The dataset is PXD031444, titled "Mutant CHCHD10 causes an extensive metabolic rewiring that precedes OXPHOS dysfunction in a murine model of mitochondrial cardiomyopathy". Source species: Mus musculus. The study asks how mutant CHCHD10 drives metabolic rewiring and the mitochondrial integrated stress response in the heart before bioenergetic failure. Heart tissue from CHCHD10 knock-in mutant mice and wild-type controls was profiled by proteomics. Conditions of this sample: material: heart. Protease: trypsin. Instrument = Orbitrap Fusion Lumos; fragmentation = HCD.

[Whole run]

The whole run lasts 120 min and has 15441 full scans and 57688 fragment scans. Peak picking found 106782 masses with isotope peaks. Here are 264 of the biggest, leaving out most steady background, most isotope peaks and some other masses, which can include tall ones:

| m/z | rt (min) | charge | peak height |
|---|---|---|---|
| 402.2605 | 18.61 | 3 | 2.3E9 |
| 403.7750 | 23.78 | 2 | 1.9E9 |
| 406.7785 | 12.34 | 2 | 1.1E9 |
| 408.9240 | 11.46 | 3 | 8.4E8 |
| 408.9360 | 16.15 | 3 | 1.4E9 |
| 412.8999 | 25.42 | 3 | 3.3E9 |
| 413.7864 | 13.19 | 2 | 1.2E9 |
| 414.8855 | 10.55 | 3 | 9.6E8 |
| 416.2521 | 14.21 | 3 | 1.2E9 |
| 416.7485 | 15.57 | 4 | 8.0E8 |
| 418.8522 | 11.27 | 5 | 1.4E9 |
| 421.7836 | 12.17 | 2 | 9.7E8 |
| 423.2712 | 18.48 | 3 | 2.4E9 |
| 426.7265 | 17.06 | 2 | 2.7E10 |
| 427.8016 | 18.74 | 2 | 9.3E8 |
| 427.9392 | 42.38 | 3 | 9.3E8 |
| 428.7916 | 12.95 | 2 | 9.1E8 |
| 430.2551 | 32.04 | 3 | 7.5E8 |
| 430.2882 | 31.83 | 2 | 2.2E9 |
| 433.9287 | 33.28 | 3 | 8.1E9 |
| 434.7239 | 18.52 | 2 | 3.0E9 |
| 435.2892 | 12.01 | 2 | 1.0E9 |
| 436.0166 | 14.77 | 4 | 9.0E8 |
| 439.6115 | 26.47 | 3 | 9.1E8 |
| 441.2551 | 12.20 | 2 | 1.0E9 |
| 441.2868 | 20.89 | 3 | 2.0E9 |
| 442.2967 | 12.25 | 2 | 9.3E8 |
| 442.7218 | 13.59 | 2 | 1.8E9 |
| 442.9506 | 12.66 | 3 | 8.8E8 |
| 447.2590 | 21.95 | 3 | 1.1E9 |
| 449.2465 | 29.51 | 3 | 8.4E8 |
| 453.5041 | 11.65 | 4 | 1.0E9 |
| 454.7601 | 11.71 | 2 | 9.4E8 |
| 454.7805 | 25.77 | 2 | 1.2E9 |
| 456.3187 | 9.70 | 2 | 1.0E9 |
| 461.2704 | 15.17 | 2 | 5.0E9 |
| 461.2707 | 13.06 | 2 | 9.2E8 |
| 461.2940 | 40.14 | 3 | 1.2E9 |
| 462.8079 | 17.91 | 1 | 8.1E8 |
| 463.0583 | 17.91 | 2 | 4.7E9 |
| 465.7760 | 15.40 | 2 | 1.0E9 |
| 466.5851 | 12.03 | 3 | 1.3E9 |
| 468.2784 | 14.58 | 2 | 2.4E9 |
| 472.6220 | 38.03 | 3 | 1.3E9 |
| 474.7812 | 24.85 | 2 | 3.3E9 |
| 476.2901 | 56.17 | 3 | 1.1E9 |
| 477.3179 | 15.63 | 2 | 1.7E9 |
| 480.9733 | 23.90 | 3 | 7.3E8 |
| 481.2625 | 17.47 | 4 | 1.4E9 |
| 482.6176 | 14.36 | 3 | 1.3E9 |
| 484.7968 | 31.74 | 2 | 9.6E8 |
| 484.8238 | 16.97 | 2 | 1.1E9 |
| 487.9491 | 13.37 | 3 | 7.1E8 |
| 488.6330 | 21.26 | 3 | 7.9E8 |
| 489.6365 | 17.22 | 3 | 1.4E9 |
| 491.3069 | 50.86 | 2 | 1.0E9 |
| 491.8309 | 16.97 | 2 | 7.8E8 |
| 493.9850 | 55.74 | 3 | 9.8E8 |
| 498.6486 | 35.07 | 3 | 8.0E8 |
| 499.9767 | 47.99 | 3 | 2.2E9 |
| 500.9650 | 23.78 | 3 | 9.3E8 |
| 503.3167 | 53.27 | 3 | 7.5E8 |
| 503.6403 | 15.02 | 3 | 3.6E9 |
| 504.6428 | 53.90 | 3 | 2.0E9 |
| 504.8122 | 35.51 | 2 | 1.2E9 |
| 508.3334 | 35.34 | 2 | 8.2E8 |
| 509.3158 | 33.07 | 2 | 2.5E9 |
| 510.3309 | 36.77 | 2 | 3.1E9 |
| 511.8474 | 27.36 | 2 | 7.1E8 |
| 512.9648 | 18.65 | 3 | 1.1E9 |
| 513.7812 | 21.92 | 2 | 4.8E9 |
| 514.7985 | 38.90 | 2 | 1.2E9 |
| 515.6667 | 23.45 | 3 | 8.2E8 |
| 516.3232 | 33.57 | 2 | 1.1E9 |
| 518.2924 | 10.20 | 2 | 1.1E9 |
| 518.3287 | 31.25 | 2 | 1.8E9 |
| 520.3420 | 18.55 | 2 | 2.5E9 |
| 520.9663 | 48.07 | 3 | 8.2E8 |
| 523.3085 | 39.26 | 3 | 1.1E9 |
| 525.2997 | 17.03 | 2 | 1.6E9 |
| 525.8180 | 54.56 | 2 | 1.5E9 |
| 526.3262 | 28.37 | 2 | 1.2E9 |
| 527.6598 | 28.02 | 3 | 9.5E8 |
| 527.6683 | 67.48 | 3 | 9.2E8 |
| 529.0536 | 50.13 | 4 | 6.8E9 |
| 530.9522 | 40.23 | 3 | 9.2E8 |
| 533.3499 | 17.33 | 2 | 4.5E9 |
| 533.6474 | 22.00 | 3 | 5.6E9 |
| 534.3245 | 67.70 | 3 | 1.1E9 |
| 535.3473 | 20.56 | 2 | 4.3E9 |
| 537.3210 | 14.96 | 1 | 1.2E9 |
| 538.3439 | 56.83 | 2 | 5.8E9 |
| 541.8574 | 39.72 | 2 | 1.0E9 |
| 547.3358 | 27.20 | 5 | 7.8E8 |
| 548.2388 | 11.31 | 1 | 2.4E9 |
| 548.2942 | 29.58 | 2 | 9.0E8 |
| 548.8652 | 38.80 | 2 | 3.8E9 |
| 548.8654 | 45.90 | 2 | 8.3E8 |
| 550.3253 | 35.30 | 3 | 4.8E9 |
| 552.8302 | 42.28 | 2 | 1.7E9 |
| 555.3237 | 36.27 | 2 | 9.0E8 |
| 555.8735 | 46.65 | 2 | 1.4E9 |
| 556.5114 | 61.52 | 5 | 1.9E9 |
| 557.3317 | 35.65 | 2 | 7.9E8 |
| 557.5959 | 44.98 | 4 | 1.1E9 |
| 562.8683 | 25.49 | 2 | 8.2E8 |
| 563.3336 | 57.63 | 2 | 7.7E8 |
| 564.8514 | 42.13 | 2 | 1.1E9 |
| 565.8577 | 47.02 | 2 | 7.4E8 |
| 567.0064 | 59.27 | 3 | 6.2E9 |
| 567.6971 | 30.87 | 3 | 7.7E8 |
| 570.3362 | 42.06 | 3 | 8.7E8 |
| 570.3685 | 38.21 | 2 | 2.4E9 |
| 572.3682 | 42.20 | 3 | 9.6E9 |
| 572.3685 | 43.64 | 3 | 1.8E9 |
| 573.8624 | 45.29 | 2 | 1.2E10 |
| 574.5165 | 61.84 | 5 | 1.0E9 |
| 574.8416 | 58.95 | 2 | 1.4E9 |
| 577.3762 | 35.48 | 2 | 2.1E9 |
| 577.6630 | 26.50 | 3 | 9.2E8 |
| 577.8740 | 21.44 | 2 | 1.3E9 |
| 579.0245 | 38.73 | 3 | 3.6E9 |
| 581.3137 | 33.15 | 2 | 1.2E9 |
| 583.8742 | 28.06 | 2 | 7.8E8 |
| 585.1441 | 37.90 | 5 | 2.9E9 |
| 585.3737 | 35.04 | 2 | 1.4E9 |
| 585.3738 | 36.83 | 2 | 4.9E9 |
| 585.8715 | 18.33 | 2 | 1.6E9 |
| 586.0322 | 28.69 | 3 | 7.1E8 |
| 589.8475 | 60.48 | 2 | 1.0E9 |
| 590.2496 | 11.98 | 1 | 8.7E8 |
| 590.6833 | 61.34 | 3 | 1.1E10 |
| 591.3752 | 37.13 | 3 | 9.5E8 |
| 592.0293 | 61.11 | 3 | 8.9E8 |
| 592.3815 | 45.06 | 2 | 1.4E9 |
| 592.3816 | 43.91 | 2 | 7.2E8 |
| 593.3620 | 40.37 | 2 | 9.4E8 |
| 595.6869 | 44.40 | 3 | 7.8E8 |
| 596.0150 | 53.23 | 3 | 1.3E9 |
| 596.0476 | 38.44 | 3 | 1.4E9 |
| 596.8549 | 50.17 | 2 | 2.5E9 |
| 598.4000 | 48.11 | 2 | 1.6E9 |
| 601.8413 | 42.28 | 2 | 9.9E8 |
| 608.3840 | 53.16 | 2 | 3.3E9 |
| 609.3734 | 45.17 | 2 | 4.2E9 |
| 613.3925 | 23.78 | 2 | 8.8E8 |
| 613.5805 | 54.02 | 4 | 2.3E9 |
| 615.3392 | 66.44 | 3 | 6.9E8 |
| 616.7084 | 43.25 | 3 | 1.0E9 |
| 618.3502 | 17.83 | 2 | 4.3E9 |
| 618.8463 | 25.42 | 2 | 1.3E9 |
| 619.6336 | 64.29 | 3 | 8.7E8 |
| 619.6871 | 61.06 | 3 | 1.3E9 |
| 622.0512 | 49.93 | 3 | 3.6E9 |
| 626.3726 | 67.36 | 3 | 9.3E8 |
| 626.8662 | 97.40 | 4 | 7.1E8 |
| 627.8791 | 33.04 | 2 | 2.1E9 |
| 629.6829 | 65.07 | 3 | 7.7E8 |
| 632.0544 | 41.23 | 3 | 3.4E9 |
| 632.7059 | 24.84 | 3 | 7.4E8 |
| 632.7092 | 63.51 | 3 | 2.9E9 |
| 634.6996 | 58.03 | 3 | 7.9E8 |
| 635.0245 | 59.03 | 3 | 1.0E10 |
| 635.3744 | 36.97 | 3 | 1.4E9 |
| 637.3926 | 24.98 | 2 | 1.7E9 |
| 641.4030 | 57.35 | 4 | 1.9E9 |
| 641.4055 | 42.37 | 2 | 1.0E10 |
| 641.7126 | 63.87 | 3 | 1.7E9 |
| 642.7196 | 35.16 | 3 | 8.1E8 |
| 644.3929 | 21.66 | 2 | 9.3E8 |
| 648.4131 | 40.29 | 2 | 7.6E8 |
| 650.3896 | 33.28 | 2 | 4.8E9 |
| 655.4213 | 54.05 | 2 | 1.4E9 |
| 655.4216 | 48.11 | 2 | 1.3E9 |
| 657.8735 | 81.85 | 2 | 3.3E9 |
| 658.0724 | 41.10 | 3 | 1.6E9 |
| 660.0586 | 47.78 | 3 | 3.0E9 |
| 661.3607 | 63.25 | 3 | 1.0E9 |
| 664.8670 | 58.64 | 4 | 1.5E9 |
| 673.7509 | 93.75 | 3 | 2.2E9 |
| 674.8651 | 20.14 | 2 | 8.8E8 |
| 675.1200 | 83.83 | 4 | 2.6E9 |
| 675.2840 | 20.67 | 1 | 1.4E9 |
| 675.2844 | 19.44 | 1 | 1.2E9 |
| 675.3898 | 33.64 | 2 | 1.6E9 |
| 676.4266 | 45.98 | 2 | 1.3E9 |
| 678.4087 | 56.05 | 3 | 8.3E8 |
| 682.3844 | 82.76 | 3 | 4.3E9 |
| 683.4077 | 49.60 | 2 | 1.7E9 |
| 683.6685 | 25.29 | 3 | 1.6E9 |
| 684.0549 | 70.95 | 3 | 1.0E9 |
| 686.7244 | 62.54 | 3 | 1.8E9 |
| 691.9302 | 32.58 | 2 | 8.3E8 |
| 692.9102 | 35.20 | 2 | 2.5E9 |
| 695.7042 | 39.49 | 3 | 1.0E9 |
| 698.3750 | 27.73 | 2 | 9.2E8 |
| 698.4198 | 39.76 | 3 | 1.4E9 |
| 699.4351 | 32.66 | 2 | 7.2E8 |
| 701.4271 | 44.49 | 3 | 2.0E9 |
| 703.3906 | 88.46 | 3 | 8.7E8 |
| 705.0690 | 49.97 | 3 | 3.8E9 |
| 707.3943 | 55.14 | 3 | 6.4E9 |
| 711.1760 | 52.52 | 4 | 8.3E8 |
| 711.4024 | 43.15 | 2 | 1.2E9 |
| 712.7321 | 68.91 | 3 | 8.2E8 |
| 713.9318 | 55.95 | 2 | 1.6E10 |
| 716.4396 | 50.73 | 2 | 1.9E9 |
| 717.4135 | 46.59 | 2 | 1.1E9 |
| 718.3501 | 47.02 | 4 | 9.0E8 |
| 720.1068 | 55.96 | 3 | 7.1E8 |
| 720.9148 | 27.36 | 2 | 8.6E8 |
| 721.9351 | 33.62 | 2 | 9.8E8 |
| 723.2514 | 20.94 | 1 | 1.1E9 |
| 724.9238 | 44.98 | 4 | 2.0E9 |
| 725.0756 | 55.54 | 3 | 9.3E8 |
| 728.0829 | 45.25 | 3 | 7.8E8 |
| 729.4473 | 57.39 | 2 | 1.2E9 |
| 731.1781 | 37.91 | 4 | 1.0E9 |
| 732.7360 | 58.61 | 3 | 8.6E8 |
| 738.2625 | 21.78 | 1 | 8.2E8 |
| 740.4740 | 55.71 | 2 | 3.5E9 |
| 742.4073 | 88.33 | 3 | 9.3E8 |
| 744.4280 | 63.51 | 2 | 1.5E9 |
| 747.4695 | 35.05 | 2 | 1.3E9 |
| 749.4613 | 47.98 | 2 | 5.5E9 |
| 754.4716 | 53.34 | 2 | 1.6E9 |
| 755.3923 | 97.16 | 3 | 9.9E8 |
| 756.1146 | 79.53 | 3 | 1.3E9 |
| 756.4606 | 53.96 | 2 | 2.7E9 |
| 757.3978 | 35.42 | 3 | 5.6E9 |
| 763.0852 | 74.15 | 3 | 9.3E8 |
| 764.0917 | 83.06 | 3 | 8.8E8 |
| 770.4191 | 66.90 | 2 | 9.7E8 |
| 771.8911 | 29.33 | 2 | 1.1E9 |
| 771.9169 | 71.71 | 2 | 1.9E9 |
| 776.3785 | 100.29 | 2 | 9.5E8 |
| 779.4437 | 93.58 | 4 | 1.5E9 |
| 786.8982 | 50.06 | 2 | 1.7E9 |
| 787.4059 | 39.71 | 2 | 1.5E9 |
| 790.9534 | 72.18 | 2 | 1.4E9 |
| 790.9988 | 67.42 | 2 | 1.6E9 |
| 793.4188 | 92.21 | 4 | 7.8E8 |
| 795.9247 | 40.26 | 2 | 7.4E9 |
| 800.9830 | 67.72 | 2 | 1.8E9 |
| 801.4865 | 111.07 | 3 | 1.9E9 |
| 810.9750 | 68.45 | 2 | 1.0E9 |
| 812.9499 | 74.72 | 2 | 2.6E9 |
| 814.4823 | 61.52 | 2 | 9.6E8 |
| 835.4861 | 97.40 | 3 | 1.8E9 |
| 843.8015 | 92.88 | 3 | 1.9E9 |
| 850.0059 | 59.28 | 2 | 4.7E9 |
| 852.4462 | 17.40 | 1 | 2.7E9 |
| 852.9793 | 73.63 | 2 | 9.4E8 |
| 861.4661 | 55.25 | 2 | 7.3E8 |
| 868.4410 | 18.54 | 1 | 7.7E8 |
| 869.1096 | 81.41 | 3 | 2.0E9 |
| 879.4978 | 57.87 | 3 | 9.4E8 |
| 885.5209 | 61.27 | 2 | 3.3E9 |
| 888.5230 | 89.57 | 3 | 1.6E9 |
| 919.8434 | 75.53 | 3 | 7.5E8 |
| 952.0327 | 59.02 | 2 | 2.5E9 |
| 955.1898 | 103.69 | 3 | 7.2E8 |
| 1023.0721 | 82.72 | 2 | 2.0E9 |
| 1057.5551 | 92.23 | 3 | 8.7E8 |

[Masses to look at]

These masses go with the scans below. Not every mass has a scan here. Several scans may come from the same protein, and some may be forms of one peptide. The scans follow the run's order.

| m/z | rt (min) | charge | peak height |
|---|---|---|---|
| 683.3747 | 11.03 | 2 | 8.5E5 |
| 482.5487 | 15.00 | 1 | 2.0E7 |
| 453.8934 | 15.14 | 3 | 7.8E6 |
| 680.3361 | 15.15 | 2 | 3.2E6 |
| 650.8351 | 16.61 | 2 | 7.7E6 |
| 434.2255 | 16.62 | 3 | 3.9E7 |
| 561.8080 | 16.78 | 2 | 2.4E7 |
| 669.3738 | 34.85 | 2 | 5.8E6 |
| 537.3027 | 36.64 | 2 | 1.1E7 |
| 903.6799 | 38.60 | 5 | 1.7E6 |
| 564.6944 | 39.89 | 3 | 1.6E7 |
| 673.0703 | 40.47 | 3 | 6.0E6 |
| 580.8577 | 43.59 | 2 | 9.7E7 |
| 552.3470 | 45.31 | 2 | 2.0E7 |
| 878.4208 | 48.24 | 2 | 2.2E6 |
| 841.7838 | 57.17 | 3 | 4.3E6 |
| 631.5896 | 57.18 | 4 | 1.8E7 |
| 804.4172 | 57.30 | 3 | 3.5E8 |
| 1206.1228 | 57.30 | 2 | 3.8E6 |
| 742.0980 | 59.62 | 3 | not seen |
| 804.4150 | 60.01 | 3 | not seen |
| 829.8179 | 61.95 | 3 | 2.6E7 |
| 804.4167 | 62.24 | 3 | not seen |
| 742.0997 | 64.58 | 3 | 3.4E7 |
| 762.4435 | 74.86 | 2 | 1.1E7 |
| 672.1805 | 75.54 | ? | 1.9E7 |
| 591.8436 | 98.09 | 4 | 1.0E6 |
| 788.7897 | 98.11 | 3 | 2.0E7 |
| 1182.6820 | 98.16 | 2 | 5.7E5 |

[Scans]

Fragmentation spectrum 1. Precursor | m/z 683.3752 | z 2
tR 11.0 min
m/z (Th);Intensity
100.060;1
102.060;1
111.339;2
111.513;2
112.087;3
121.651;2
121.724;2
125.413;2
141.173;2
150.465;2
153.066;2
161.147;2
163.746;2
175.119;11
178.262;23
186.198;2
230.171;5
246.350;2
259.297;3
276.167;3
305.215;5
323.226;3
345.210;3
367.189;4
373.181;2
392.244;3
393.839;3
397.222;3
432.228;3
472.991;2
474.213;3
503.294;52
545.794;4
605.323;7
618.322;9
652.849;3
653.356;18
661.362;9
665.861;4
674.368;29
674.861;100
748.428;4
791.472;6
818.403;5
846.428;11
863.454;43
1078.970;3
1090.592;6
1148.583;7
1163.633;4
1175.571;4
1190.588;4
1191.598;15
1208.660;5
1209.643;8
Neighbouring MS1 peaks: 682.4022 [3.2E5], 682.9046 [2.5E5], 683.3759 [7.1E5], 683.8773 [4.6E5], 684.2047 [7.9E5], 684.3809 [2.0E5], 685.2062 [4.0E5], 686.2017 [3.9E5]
Top candidate: (+304.21)-SRAEDLNTR
Assignment confidence: high
What each peak is: R-17 immonium 112.087, y1 175.119, y2 276.167, tag ion 305.215, y3-17 373.181, b1 392.244, b5^2 432.228, y4 503.294, b7^2 545.794, y5 618.322, prec-18^2 674.368, prec-17^2 674.861, b4 748.428, y7 818.403, b5-17 846.428, b5 863.454, b7 1090.592

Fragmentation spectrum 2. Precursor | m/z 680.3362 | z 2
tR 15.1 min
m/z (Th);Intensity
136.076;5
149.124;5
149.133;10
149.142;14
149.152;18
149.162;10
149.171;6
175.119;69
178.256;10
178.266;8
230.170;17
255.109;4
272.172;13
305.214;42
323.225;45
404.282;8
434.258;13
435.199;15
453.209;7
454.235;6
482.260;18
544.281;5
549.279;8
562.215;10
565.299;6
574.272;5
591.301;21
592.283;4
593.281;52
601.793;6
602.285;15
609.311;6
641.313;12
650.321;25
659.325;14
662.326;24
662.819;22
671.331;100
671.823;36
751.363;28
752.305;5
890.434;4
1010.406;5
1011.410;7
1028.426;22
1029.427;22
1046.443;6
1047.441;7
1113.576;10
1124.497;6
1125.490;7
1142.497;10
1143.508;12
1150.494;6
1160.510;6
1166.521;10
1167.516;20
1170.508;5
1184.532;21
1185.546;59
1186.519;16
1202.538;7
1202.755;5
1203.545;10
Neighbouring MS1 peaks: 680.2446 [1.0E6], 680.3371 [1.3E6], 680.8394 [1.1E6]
Top candidate: (+304.21)-EMADRYDR
Assignment confidence: fairly high
What each peak is: Y immonium 136.076, y1 175.119, tag ion 305.214, b1 434.258, y3-18 435.199, y3 453.209, b5^2 454.235, b2 565.299, y4-18 591.301, y4-17 592.283, b7^2 593.281, y4 609.311, prec-18^2 671.331, prec-17^2 671.823, b4 751.363, b5-17 890.434, b7 1185.546

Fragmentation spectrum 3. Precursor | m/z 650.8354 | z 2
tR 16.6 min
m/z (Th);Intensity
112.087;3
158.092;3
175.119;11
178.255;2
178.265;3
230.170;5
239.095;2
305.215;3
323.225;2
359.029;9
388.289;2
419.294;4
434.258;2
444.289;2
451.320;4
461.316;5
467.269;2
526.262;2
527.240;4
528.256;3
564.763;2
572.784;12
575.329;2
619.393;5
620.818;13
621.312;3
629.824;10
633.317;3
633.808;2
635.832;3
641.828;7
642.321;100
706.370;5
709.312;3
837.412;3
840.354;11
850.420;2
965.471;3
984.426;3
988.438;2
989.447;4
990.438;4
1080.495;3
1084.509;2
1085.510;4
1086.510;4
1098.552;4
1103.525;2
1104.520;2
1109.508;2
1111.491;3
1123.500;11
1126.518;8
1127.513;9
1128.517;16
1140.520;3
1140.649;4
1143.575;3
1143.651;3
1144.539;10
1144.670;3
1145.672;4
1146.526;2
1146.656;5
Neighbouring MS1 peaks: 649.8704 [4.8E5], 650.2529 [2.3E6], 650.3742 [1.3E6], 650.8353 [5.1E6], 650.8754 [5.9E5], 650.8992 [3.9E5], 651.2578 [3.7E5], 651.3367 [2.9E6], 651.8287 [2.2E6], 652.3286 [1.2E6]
Top candidate: (+304.21)-RMMMQSGR
Assignment confidence: fairly high
What each peak is: R-17 immonium 112.087, y1-17 158.092, y1 175.119, tag ion 305.215, b1 461.316, b6-18^2 526.262, b2-17 575.329, prec-18^2 641.828, prec-17^2 642.321, b3-17 706.370, y6 709.312, b4-17 837.412, y7 840.354, b5-17 965.471, b7-17 1109.508

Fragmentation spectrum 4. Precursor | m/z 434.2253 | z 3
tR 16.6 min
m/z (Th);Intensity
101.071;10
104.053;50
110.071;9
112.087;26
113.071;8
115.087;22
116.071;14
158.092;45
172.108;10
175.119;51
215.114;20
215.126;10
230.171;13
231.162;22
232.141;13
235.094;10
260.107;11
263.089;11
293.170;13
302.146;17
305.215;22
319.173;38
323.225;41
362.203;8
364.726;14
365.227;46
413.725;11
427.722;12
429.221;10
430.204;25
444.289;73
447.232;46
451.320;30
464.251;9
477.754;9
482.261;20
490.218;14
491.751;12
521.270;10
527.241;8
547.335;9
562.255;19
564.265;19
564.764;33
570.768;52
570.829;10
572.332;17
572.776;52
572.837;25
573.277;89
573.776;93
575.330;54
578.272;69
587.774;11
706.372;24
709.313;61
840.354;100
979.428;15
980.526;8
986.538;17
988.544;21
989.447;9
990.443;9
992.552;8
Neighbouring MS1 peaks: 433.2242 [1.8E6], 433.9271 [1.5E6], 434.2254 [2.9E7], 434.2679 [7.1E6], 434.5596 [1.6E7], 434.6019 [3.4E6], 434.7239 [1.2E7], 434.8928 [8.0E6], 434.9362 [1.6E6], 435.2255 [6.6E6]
The same neutral mass as scan 3, in a different charge state and at about the same time. Shared peaks include scan 3's y1, y6 and y7.
Top candidate: (+304.21)-RMMMQSGR
Assignment confidence: high
What each peak is: Q immonium 101.071, M immonium 104.053, R-17 immonium 112.087, y1-17 158.092, y1 175.119, y2-17 215.114, b1^2 231.162, y2 232.141, int MM-28 235.094, int MQ 260.107, int MM 263.089, y3-17 302.146, tag ion 305.215, y3 319.173, b3^2 362.203, b4^2 427.722, y4-18 429.221, y4-17 430.204, y4 447.232, b5^2 491.751, b2-17 575.330, y5 578.272, b3-17 706.372, y6 709.313, y7 840.354

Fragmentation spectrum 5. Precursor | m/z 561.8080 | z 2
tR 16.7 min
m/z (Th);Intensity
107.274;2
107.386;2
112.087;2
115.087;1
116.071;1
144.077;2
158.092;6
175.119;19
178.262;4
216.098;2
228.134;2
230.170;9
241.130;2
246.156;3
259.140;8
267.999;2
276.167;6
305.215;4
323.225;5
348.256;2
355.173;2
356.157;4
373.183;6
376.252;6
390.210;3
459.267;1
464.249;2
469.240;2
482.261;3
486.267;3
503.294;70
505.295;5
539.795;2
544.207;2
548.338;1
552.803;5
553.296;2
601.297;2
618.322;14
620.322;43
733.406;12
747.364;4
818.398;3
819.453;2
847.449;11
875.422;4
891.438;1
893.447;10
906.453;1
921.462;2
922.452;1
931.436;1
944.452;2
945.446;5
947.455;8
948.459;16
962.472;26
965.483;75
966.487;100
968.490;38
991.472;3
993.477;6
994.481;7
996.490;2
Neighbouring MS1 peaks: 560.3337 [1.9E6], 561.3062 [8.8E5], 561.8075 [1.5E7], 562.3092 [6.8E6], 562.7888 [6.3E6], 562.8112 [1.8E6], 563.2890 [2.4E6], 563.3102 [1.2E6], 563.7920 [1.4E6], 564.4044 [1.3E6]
Compared with scan 1, the neutral mass is about 243.13 Da lighter. The peaks in common include scan 1's y1, y2, y4 and y5. Shifted by that mass: scan 1's b4 to 505.295 (b2 here), b5 to 620.322 (b3 here), b7 to 847.449 (b5 here).
Top candidate: (+304.21)-AEDLNTR
Assignment confidence: high
What each peak is: R-17 immonium 112.087, y1-17 158.092, y1 175.119, y2-17 259.140, y2 276.167, tag ion 305.215, a1 348.256, y3-17 373.183, b1 376.252, y3 390.210, y4-17 486.267, y4 503.294, b2 505.295, prec-18^2 552.803, prec-17^2 553.296, y5-17 601.297, y5 618.322, b3 620.322, b4 733.406, y6 747.364, a5 819.453, b5 847.449

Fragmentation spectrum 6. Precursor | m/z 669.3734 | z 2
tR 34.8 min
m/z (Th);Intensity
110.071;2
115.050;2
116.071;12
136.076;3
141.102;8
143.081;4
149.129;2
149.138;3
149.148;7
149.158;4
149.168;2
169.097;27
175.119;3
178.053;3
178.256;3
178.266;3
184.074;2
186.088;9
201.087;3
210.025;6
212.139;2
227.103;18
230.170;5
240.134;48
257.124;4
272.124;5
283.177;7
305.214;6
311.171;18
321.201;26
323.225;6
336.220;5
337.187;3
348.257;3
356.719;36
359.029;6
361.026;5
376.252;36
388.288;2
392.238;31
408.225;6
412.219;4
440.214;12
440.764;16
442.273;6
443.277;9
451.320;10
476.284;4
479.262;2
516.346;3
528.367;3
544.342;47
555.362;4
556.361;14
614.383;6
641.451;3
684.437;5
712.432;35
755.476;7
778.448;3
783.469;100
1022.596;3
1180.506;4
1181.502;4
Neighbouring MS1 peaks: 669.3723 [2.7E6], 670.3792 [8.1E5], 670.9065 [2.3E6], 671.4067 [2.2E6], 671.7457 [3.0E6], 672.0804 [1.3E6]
Top candidate: (+304.21)-APAPAAPAAAEP
Assignment confidence: high
What each peak is: y1 116.071, y2-18 227.103, int APA 240.134, int AAE 272.124, tag ion 305.214, int APAA 311.171, int PAPA 337.187, a1 348.257, b1 376.252, int PAPAA 408.225, y5-18 440.214, int PAAPAA 479.262, a3 516.346, b3 544.342, a5 684.437, b5 712.432, a6 755.476, b6 783.469, b9 1022.596

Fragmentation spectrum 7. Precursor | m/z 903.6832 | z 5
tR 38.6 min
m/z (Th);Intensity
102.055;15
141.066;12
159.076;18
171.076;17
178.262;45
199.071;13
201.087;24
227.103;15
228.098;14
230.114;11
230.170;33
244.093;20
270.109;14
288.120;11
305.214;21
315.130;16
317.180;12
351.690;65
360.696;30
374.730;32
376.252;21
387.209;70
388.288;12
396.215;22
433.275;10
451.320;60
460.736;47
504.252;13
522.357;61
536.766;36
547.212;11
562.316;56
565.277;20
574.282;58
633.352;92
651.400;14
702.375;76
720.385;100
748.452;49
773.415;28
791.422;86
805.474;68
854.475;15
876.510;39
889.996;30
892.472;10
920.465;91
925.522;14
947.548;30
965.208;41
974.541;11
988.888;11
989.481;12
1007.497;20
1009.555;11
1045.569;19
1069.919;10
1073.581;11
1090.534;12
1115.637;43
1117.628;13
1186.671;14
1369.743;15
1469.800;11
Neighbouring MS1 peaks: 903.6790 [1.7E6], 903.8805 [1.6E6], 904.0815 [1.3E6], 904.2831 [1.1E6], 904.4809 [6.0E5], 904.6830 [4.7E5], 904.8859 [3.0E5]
Top candidate: (+304.21)-AGEASAESTGAADGAAPEEGEAK(+304.21)K(+304.21)TEAPAAAGPEAK(+304.21)
Assignment confidence: high
What each peak is: E immonium 102.055, int AS-18 141.066, int AS 159.076, int EA 201.087, int PE 227.103, int ASA 230.114, int ADG 244.093, int EAS-18 270.109, int EAS 288.120, tag ion 305.214, int GAAD 315.130, y4^2 374.730, b1 376.252, b2 433.275, y1 451.320, y2 522.357, b3 562.316, b4 633.352, y3 651.400, b5-18 702.375, b5 720.385, y4 748.452, b6-18 773.415, b6 791.422, y5 805.474, y6 876.510, a7 892.472, b7 920.465, y7 947.548, y20^3 965.208, y21^3 988.888, b8-18 989.481, b8 1007.497, y24^3 1069.919, b9-18 1090.534, y9 1115.637, y10 1186.671

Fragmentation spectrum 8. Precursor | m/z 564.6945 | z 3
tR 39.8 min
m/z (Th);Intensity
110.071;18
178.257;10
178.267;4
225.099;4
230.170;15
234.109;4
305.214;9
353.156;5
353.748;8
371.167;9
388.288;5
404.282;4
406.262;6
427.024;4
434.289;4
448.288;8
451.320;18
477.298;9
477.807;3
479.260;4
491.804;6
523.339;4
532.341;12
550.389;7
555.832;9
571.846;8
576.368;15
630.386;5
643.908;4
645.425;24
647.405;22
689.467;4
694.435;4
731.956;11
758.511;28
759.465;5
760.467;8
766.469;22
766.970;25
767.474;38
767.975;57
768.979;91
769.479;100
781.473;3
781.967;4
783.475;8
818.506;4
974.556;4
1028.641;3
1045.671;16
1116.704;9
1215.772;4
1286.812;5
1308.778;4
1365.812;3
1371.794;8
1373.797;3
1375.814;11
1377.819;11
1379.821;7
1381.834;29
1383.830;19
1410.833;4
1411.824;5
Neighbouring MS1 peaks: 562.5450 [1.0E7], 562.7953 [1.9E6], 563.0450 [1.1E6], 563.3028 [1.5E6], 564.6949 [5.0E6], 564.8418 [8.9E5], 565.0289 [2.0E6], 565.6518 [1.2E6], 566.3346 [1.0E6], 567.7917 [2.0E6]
Top candidate: (+304.21)-TAVAPIERVK(+304.21)
Assignment confidence: high
What each peak is: tag ion 305.214, y3^2 353.748, b1 406.262, y1-17 434.289, y1 451.320, b2 477.298, y6^2 523.339, y2 550.389, b8^2 571.846, b3 576.368, y9^2 643.908, b4 647.405, y3-17 689.467, y4-17 818.506, y6-17 1028.641, y6 1045.671, y7 1116.704, y8 1215.772, y9 1286.812

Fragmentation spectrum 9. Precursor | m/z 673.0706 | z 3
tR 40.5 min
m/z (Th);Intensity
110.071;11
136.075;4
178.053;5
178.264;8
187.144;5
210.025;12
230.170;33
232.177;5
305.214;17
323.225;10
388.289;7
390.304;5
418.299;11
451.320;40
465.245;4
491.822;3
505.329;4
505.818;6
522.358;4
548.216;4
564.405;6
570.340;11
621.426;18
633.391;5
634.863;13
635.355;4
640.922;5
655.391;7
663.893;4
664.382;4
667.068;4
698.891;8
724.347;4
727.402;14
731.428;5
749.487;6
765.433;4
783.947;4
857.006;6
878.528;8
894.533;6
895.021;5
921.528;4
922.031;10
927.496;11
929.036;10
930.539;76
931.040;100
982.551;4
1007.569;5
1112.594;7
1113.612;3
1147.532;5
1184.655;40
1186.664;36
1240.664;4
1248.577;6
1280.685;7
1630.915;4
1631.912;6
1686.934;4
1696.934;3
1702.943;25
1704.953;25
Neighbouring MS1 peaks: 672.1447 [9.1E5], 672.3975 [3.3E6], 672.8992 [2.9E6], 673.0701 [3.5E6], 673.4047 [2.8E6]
Top candidate: (+304.21)-K(+304.21)C(+57.02)LEEQGLK(+304.21)
Assignment confidence: high
What each peak is: tag ion 305.214, y1 451.320, b3^2 505.818, y2 564.405, b4^2 570.340, y3 621.426, b5^2 634.863, prec-18^3 667.068, b6^2 698.891, b7^2 727.402, y4 749.487, b8^2 783.947, y5 878.528, y6 1007.569, y8 1280.685

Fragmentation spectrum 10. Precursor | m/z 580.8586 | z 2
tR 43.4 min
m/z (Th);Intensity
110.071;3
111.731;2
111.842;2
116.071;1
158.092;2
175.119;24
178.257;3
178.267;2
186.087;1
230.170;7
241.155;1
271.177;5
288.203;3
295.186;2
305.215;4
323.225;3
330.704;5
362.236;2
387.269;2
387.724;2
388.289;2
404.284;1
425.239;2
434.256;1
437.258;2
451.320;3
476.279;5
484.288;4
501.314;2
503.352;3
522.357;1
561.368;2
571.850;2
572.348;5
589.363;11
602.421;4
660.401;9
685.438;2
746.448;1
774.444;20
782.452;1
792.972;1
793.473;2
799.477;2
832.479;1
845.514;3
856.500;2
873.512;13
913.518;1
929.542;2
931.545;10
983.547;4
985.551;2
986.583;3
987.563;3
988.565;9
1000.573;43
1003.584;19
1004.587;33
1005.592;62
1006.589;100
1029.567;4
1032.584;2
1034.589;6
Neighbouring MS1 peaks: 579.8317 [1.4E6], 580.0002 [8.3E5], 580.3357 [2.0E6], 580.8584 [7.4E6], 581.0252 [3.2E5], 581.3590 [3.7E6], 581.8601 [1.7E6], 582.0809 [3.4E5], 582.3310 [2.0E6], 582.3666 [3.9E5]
Top candidate: (+304.21)-GNLANVIR
Assignment confidence: high
What each peak is: y1-17 158.092, y1 175.119, y2-17 271.177, y2 288.203, tag ion 305.215, b1 362.236, y3 387.269, b2 476.279, y4-17 484.288, y4 501.314, a3 561.368, prec-18^2 571.850, y5 572.348, b3 589.363, b4 660.401, y6 685.438, a5 746.448, b5 774.444, y7-17 782.452, y7 799.477, a6 845.514, b6 873.512

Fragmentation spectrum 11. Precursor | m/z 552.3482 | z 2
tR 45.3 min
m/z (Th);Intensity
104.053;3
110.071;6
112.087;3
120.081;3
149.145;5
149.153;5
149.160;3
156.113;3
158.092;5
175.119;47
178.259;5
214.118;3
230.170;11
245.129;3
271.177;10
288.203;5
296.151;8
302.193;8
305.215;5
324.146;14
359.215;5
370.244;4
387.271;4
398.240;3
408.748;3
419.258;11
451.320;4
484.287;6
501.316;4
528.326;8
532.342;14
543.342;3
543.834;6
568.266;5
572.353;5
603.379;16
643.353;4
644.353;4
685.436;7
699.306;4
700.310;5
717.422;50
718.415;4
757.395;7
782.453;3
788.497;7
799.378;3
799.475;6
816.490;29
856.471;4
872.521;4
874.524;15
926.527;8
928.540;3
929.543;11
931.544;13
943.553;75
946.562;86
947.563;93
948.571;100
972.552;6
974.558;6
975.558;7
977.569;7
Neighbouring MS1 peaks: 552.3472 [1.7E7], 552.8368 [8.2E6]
Against scan 10, the neutral mass is about 57.02 Da lighter. Recurring here: that scan's y1, y2, y3, y4, y5 and y6. Shifted by that mass: that scan's b2 to 419.258 (b1 here), b3 to 532.342 (b2 here), b4 to 603.379 (b3 here), b5 to 717.422 (b4 here), b6 to 816.490 (b5 here).
Top candidate: (+304.21)-NLANVIR
Assignment confidence: high
What each peak is: R-17 immonium 112.087, y1-17 158.092, y1 175.119, y2-17 271.177, y2 288.203, tag ion 305.215, y3-17 370.244, y3 387.271, int LANV 398.240, b1 419.258, y4-17 484.287, y4 501.316, b2 532.342, prec-18^2 543.342, prec-17^2 543.834, y5 572.353, b3 603.379, y6 685.436, b4 717.422, a5 788.497, b5 816.490

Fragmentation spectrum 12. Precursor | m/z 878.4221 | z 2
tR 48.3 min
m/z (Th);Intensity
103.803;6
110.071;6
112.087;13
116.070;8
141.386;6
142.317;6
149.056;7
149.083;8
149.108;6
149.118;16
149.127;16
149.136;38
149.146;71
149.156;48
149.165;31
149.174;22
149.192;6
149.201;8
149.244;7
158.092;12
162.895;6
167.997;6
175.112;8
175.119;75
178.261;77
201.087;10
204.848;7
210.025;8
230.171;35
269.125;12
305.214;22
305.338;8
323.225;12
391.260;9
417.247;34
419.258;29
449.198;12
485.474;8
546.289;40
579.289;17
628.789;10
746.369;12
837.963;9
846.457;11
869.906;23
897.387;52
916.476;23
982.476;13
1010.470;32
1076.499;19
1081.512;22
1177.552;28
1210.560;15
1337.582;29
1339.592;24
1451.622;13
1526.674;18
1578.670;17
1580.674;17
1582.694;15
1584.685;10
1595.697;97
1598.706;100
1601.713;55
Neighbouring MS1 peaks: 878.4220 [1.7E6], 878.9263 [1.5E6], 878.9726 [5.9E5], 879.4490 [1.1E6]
Top candidate: (+304.21)-NC(+57.02)TC(+57.02)GLAEELER
Assignment confidence: high
What each peak is: R-17 immonium 112.087, y1-17 158.092, y1 175.119, tag ion 305.214, a1 391.260, y3 417.247, b1 419.258, y4 546.289, b2 579.289, y6 746.369, prec-17^2 869.906, b5 897.387, y8 916.476, a6 982.476, b6 1010.470, y9 1076.499, b7 1081.512, y10 1177.552, b8 1210.560, y11 1337.582, b9 1339.592

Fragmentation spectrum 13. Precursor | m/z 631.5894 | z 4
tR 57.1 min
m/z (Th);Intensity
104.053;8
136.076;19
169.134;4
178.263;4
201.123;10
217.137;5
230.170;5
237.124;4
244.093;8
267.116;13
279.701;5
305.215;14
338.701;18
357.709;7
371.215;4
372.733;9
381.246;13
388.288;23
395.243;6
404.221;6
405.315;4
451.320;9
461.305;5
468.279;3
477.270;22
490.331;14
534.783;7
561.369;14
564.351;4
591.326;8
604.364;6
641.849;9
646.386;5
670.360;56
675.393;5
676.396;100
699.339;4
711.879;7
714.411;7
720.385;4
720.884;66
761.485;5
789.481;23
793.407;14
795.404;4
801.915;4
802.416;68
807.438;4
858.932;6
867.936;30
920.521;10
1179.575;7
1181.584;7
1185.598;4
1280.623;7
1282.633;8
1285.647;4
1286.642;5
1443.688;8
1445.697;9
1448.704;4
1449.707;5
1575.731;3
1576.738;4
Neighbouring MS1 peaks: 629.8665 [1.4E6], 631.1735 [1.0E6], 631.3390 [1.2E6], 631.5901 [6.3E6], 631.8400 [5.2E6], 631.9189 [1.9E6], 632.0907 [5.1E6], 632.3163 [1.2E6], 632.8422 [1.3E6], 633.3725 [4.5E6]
Top candidate: K(+304.21)GADIMYTGTLDC(+57.02)WRK(+304.21)
Assignment confidence: high
What each peak is: M immonium 104.053, Y immonium 136.076, int GAD 244.093, tag ion 305.215, b4^2 338.701, b5^2 395.243, a1 405.315, y1 451.320, y4^2 477.270, b2 490.331, y5^2 534.783, b3 561.369, y6^2 591.326, y7^2 641.849, y8^2 670.360, b4 676.396, y9-18^2 711.879, y9^2 720.884, a5 761.485, b5 789.481, y10-18^2 793.407, y10^2 802.416, y11-18^2 858.932, y11^2 867.936, b6 920.521

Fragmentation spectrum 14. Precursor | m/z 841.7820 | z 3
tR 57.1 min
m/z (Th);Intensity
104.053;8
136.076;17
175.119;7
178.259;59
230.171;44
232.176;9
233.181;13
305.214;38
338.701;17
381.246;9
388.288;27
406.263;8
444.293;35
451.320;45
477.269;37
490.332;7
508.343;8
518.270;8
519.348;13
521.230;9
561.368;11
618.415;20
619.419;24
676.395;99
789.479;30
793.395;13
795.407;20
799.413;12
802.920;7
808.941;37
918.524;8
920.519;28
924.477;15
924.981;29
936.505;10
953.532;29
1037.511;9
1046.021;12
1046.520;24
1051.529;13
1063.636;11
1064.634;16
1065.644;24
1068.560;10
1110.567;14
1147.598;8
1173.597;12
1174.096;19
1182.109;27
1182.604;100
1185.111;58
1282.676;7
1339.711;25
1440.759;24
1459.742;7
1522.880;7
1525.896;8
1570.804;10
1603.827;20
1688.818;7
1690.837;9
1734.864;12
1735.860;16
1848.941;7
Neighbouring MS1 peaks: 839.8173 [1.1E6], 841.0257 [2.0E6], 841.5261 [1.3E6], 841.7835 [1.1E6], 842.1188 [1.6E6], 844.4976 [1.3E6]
Same neutral mass as scan 13, at another charge and at about the same time. A modification may sit on another residue here, which would move the fragments between the two sites. Recurring here: that scan's b2, b3, b4, b4^2, b5, b6, y1 and y4^2.
Top candidate: (+304.21)-KGADIMYTGTLDC(+57.02)WRK(+304.21)
Assignment confidence: medium
Lower-ranked matches: K(+304.21)GADIMYTGTLDC(+57.02)WRK(+304.21) (very low)
What each peak is (top candidate): M immonium 104.053, Y immonium 136.076, tag ion 305.214, b4^2 338.701, y1 451.320, y4^2 477.269, b2 490.332, b3 561.368, b4 676.395, b5 789.479, b6 920.519, y12^2 924.477, y12^2 M+1 924.981, y4-17 936.505, y4 953.532, y15-17^2 1037.511, y15^2 1046.021, y15^2 M+1 1046.520, y5-17 1051.529, y5 1068.560, y8 1339.711, y9 1440.759, b12 1570.804, y10 1603.827, y11 1734.864, y11 M+1 1735.860

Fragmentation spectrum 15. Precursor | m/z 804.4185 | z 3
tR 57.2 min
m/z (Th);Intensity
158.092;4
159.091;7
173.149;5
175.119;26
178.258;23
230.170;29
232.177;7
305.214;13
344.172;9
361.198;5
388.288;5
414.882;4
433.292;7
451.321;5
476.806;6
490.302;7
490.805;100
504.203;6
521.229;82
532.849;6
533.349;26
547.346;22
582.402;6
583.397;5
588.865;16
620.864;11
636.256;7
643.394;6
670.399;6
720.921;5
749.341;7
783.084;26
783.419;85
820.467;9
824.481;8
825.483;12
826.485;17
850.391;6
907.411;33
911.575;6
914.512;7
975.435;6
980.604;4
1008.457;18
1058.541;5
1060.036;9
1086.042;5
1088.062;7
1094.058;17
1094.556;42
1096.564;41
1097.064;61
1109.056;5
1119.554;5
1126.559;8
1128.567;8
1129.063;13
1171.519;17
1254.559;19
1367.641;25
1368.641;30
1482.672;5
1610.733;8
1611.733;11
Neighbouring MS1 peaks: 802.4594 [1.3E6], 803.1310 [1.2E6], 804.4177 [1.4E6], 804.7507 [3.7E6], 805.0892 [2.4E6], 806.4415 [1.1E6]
Top candidate: (+304.21)-K(+304.21)GADIM(+15.99)YTGTLDC(+57.02)WR
Assignment confidence: high
What each peak is: y1-17 158.092, W immonium 159.091, y1 175.119, tag ion 305.214, y2-17 344.172, y2 361.198, b3^2 433.292, b4^2 490.805, y3-17 504.203, y3 521.229, b5^2 547.346, b6^2 620.864, y4 636.256, y5 749.341, prec-64^3 783.084, y6 850.391, y7 907.411, b4 980.604, y8 1008.457, y9 1171.519, y10-64 1254.559, y11-64 1367.641, y11-64 M+1 1368.641, y12-64 1482.672, y14-64 1610.733, y14-64 M+1 1611.733

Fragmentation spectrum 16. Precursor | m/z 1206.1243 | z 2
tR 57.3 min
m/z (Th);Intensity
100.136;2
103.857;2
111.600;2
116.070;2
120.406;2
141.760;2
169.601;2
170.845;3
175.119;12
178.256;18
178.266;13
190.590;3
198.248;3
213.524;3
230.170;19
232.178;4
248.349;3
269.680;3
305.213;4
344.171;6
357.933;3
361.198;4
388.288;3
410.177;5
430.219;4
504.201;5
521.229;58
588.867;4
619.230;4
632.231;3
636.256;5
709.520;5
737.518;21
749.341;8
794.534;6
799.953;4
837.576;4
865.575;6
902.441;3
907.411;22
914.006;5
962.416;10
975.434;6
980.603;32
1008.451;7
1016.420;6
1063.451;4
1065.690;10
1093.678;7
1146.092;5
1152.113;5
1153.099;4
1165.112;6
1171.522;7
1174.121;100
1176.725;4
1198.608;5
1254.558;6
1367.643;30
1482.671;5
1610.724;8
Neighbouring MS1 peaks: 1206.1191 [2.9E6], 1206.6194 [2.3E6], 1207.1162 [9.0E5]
The same neutral mass as scan 15, at another charge and at about the same time. Shared peaks include scan 15's y1, y2, y3, y4, y5, y7, y8 and y9.
Top candidate: (+304.21)-K(+304.21)GADIM(+15.99)YTGTLDC(+57.02)WR
Assignment confidence: high
What each peak is: y1 175.119, tag ion 305.213, y2-17 344.171, y2 361.198, y3-17 504.201, y3 521.229, y4-17 619.230, y4 636.256, a1 709.520, b1 737.518, y5 749.341, b2 794.534, a3 837.576, b3 865.575, y7 907.411, b4 980.603, y8 1008.451, a5 1065.690, b5 1093.678, y9 1171.522, prec-64^2 1174.121, b6-64 1176.725, y10-64 1254.558, y11-64 1367.643, y12-64 1482.671, y14-64 1610.724

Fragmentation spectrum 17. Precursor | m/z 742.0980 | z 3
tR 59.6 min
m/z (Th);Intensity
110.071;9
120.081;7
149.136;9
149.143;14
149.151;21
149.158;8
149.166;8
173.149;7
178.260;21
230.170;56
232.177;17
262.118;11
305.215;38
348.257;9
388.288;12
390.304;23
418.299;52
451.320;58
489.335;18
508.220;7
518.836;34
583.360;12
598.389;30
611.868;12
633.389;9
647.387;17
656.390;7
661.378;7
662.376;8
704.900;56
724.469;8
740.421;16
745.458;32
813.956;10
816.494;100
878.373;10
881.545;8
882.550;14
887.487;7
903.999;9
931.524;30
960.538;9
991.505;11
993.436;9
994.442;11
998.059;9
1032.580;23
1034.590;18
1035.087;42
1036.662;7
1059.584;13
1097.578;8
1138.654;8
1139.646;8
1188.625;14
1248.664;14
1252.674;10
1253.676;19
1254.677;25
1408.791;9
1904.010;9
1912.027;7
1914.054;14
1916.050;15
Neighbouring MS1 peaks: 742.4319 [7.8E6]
Top candidate: (+304.21)-IAK(+304.21)DEGAN(+0.98)AFFK(+304.21)
Assignment confidence: high
What each peak is: F immonium 120.081, tag ion 305.215, a1 390.304, b1 418.299, y1 451.320, b2 489.335, b4^2 518.836, b5^2 583.360, y2 598.389, b6^2 611.868, b7^2 647.387, b8^2 704.900, b9^2 740.421, y3 745.458, b10^2 813.956, y4 816.494, b11^2 887.487, y11^2 903.999, y5 931.524, b4 1036.662, y7 1059.584, y8 1188.625, b8 1408.791

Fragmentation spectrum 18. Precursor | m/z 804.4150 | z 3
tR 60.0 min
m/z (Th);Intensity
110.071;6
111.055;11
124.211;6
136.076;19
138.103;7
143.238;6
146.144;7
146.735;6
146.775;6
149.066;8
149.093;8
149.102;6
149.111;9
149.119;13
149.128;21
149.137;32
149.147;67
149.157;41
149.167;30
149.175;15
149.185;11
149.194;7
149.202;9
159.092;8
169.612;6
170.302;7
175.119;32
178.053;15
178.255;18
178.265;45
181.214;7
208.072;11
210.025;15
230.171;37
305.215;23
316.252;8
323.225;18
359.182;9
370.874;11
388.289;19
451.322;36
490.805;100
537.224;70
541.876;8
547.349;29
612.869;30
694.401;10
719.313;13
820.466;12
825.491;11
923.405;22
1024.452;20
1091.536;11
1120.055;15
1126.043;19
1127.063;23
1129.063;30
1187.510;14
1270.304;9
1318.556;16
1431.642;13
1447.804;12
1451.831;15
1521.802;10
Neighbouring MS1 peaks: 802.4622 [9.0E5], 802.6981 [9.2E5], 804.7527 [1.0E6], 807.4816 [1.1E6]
The same precursor as scan 15, but 3 min later. A modification may sit on another residue here, which would move the fragments between the two sites. Shared peaks include that scan's b4^2, b5^2 and y1.
Top candidate: (+304.21)-K(+304.21)GADIMYTGTLDC(+57.02)W(+15.99)R
Assignment confidence: fairly high
What each peak is: Y immonium 136.076, W immonium 159.092, y1 175.119, tag ion 305.215, y2-18 359.182, b4^2 490.805, y3 537.224, b5^2 547.349, b6^2 612.869, b7^2 694.401, y7 923.405, y8 1024.452, y9 1187.510, y10 1318.556, y11 1431.642

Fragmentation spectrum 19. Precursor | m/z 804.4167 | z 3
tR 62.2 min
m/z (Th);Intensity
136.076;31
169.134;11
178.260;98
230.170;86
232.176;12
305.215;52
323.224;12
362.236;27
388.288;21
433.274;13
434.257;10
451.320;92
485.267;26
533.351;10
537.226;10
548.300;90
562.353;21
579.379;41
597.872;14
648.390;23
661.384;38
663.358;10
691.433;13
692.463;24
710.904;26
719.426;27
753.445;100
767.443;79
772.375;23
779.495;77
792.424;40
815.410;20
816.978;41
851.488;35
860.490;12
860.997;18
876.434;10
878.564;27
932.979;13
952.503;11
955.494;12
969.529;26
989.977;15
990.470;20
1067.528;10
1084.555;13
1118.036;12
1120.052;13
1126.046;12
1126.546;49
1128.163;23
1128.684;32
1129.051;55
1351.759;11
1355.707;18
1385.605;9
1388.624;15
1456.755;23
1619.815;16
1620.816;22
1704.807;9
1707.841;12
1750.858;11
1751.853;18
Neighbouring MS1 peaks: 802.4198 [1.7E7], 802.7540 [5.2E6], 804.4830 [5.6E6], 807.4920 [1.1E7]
Top candidate: (+304.21)-GADIMYTGTLDC(+57.02)W(+15.99)RK(+304.21)
Assignment confidence: medium
What each peak is: Y immonium 136.076, tag ion 305.215, b1 362.236, b2 433.274, y1 451.320, y4^2 485.267, b3 548.300, b4 661.384, b5 792.424, y4-17 952.503, b6 955.494, y4 969.529, y5-17 1067.528, y5 1084.555, y8 1355.707, y9 1456.755, y10 1619.815, y10 M+1 1620.816, y11 1750.858, y11 M+1 1751.853

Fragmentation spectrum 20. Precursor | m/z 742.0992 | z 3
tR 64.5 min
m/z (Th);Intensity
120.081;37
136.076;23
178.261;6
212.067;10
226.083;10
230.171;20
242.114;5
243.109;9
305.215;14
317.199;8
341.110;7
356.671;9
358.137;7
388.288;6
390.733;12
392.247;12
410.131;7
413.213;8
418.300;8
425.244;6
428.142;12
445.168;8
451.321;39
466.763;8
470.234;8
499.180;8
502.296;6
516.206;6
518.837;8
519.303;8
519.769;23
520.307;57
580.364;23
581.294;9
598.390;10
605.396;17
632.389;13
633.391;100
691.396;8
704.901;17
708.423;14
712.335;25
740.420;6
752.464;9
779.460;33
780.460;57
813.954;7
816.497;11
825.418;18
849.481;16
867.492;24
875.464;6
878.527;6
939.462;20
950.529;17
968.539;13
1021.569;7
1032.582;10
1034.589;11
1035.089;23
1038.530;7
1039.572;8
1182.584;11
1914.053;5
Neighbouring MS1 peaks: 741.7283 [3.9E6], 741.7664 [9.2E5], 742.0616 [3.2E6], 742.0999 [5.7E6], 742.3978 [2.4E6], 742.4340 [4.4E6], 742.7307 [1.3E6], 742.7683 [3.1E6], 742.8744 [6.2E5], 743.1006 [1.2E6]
Same precursor as scan 17, but 5 min later. The peaks in common include that scan's b1, b4^2, b8^2, b9^2, b10^2, y1, y2 and y4.
Top candidate: (+304.21)-IAK(+304.21)DEGAN(+0.98)AFFK(+304.21)
Assignment confidence: medium
What each peak is: F immonium 120.081, tag ion 305.215, b1 418.300, y1 451.321, b4^2 518.837, y2 598.390, b8^2 704.901, b9^2 740.420, b10^2 813.954, y4 816.497

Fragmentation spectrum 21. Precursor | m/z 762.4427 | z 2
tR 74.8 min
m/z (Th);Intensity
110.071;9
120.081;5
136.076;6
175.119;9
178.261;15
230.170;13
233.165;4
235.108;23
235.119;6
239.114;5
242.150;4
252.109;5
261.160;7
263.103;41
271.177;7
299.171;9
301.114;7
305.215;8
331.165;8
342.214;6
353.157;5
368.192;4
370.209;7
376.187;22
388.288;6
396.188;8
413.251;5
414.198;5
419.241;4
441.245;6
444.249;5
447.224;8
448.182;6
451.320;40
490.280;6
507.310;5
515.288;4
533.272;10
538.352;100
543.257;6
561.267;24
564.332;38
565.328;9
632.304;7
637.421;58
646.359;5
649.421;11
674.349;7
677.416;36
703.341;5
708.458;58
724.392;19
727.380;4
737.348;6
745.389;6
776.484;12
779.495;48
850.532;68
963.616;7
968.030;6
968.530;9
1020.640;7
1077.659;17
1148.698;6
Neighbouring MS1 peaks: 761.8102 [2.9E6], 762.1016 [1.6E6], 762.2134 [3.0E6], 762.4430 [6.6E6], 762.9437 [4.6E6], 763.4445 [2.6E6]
Top candidate: DFLAGGIAAAVSK(+304.21)
Assignment confidence: high
What each peak is: F immonium 120.081, int FL-28 233.165, a2 235.108, int LAG 242.150, int FL 261.160, b2 263.103, int LAGG 299.171, tag ion 305.215, b3 376.187, b4 447.224, y1 451.320, a6 533.272, y2 538.352, b6-18 543.257, b6 561.267, y3 637.421, a7 646.359, b7 674.349, y4 708.458, b8-18 727.380, b8 745.389, y5 779.495, y6 850.532, y7 963.616, y8 1020.640, y9 1077.659, y10 1148.698

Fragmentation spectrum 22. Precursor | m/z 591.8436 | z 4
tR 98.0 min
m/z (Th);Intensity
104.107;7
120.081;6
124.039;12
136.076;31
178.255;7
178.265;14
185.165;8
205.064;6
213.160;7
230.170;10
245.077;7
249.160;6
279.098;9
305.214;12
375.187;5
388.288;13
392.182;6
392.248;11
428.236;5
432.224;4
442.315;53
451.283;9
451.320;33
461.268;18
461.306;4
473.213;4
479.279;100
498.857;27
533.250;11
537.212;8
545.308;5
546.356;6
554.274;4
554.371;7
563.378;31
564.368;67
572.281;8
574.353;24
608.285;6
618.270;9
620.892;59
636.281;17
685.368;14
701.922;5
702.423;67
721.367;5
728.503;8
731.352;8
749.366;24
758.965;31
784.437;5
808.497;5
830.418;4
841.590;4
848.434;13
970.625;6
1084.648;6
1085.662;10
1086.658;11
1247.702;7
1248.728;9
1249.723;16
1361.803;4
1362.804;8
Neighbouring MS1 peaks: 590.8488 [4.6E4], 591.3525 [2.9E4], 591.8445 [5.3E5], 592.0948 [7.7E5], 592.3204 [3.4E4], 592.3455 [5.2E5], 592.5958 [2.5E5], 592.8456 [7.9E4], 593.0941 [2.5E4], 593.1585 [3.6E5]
Top candidate: GM(+15.99)GGAFVLVLYDEIK(+304.21)K(+304.21)
Assignment confidence: high
What each peak is: F immonium 120.081, Y immonium 136.076, int VL-28 185.165, b2 205.064, int VL 213.160, int DE 245.077, int YD 279.098, tag ion 305.214, int LYD 392.182, y2^2 442.315, y1 451.320, b6-64 473.213, y3^2 498.857, b6 537.212, y4-18^2 554.371, y4^2 563.378, b7-64 572.281, a7 608.285, b7-18 618.270, y5^2 620.892, b7 636.281, b8-64 685.368, y6^2 702.423, a8 721.367, b8-18 731.352, b8 749.366, y7^2 758.965, b9-64 784.437, y8^2 808.497, b9-18 830.418, b9 848.434

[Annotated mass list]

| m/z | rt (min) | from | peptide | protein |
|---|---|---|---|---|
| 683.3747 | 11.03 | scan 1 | (+304.21)-SRAEDLNTR | Tmed7 |
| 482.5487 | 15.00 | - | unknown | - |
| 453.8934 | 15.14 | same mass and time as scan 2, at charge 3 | (+304.21)-EMADRYDR | Ctps1 |
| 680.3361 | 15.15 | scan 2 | (+304.21)-EMADRYDR | Ctps1 |
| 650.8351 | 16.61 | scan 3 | (+304.21)-RMMMQSGR | Slc25a4 (or a close relative) |
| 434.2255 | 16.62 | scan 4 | (+304.21)-RMMMQSGR | Slc25a4 (or a close relative) |
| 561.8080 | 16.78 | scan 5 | (+304.21)-AEDLNTR | Tmed7 |
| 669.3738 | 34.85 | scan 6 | (+304.21)-APAPAAPAAAEP | Basp1 |
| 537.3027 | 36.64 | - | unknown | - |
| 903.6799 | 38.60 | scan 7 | (+304.21)-AGEASAESTGAADGAAPEEGEAK(+304.21)K(+304.21)TEAPAAAGPEAK(+304.21) | Basp1 |
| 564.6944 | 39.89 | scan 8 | (+304.21)-TAVAPIERVK(+304.21) | Slc25a4 (or a close relative) |
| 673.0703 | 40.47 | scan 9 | (+304.21)-K(+304.21)C(+57.02)LEEQGLK(+304.21) | Ctps1 |
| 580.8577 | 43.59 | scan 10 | (+304.21)-GNLANVIR | Slc25a4 (or a close relative) |
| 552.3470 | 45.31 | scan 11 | (+304.21)-NLANVIR | Slc25a4 (or a close relative) |
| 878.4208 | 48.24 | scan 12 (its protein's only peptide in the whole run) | (+304.21)-NC(+57.02)TC(+57.02)GLAEELER | Ciapin1 (rests on one peptide) |
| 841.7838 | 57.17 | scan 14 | (+304.21)-KGADIMYTGTLDC(+57.02)WRK(+304.21) (site uncertain) | Slc25a4 |
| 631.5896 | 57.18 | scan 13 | K(+304.21)GADIMYTGTLDC(+57.02)WRK(+304.21) | Slc25a4 |
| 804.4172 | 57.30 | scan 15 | (+304.21)-K(+304.21)GADIM(+15.99)YTGTLDC(+57.02)WR | Slc25a4 |
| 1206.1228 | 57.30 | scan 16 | (+304.21)-K(+304.21)GADIM(+15.99)YTGTLDC(+57.02)WR | Slc25a4 |
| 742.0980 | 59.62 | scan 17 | (+304.21)-IAK(+304.21)DEGAN(+0.98)AFFK(+304.21) | Slc25a4 |
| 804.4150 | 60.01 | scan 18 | (+304.21)-K(+304.21)GADIMYTGTLDC(+57.02)W(+15.99)R | Slc25a4 |
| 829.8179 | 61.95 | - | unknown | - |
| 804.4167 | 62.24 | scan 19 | (+304.21)-GADIMYTGTLDC(+57.02)W(+15.99)RK(+304.21) (uncertain) | Slc25a4, if the peptide is right |
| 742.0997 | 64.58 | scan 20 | (+304.21)-IAK(+304.21)DEGAN(+0.98)AFFK(+304.21) (uncertain) | Slc25a4, if the peptide is right |
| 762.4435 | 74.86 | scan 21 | DFLAGGIAAAVSK(+304.21) | Slc25a4 |
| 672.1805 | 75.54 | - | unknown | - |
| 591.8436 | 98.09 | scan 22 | GM(+15.99)GGAFVLVLYDEIK(+304.21)K(+304.21) | Slc25a4 (or a close relative) |
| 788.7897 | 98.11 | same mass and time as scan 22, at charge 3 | GM(+15.99)GGAFVLVLYDEIK(+304.21)K(+304.21) | Slc25a4 (or a close relative) |
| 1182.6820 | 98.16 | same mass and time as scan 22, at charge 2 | GM(+15.99)GGAFVLVLYDEIK(+304.21)K(+304.21) | Slc25a4 (or a close relative) |

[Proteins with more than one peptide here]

- Scans 1 and 5: 2 peptides of Transmembrane emp24 domain-containing protein 7 (Tmed7, D3YZZ5). These scans cover residues 177-185 of its 224 residues.
- Scans 2 and 9: 2 peptides of CTP synthase 1 (Ctps1, P70698). These scans cover residues 287-294 and 490-498 of its 591 residues.
- Scans 3, 4, 8, 10, 11, 13, 14, 15, 16, 17, 18, 21 and 22: 9 peptides of ADP/ATP translocase 1 (Slc25a4, P48962). These scans cover residues 11-33, 73-80, 237-272 and 281-296 of its 298 residues. 5 of the peptides could also come from a close relative. Scans 19 and 20 may belong here too.
- Scans 6 and 7: 2 peptides of Brain acid soluble protein 1 (Basp1, Q91XV3). These scans cover residues 124-159 and 196-207 of its 226 residues.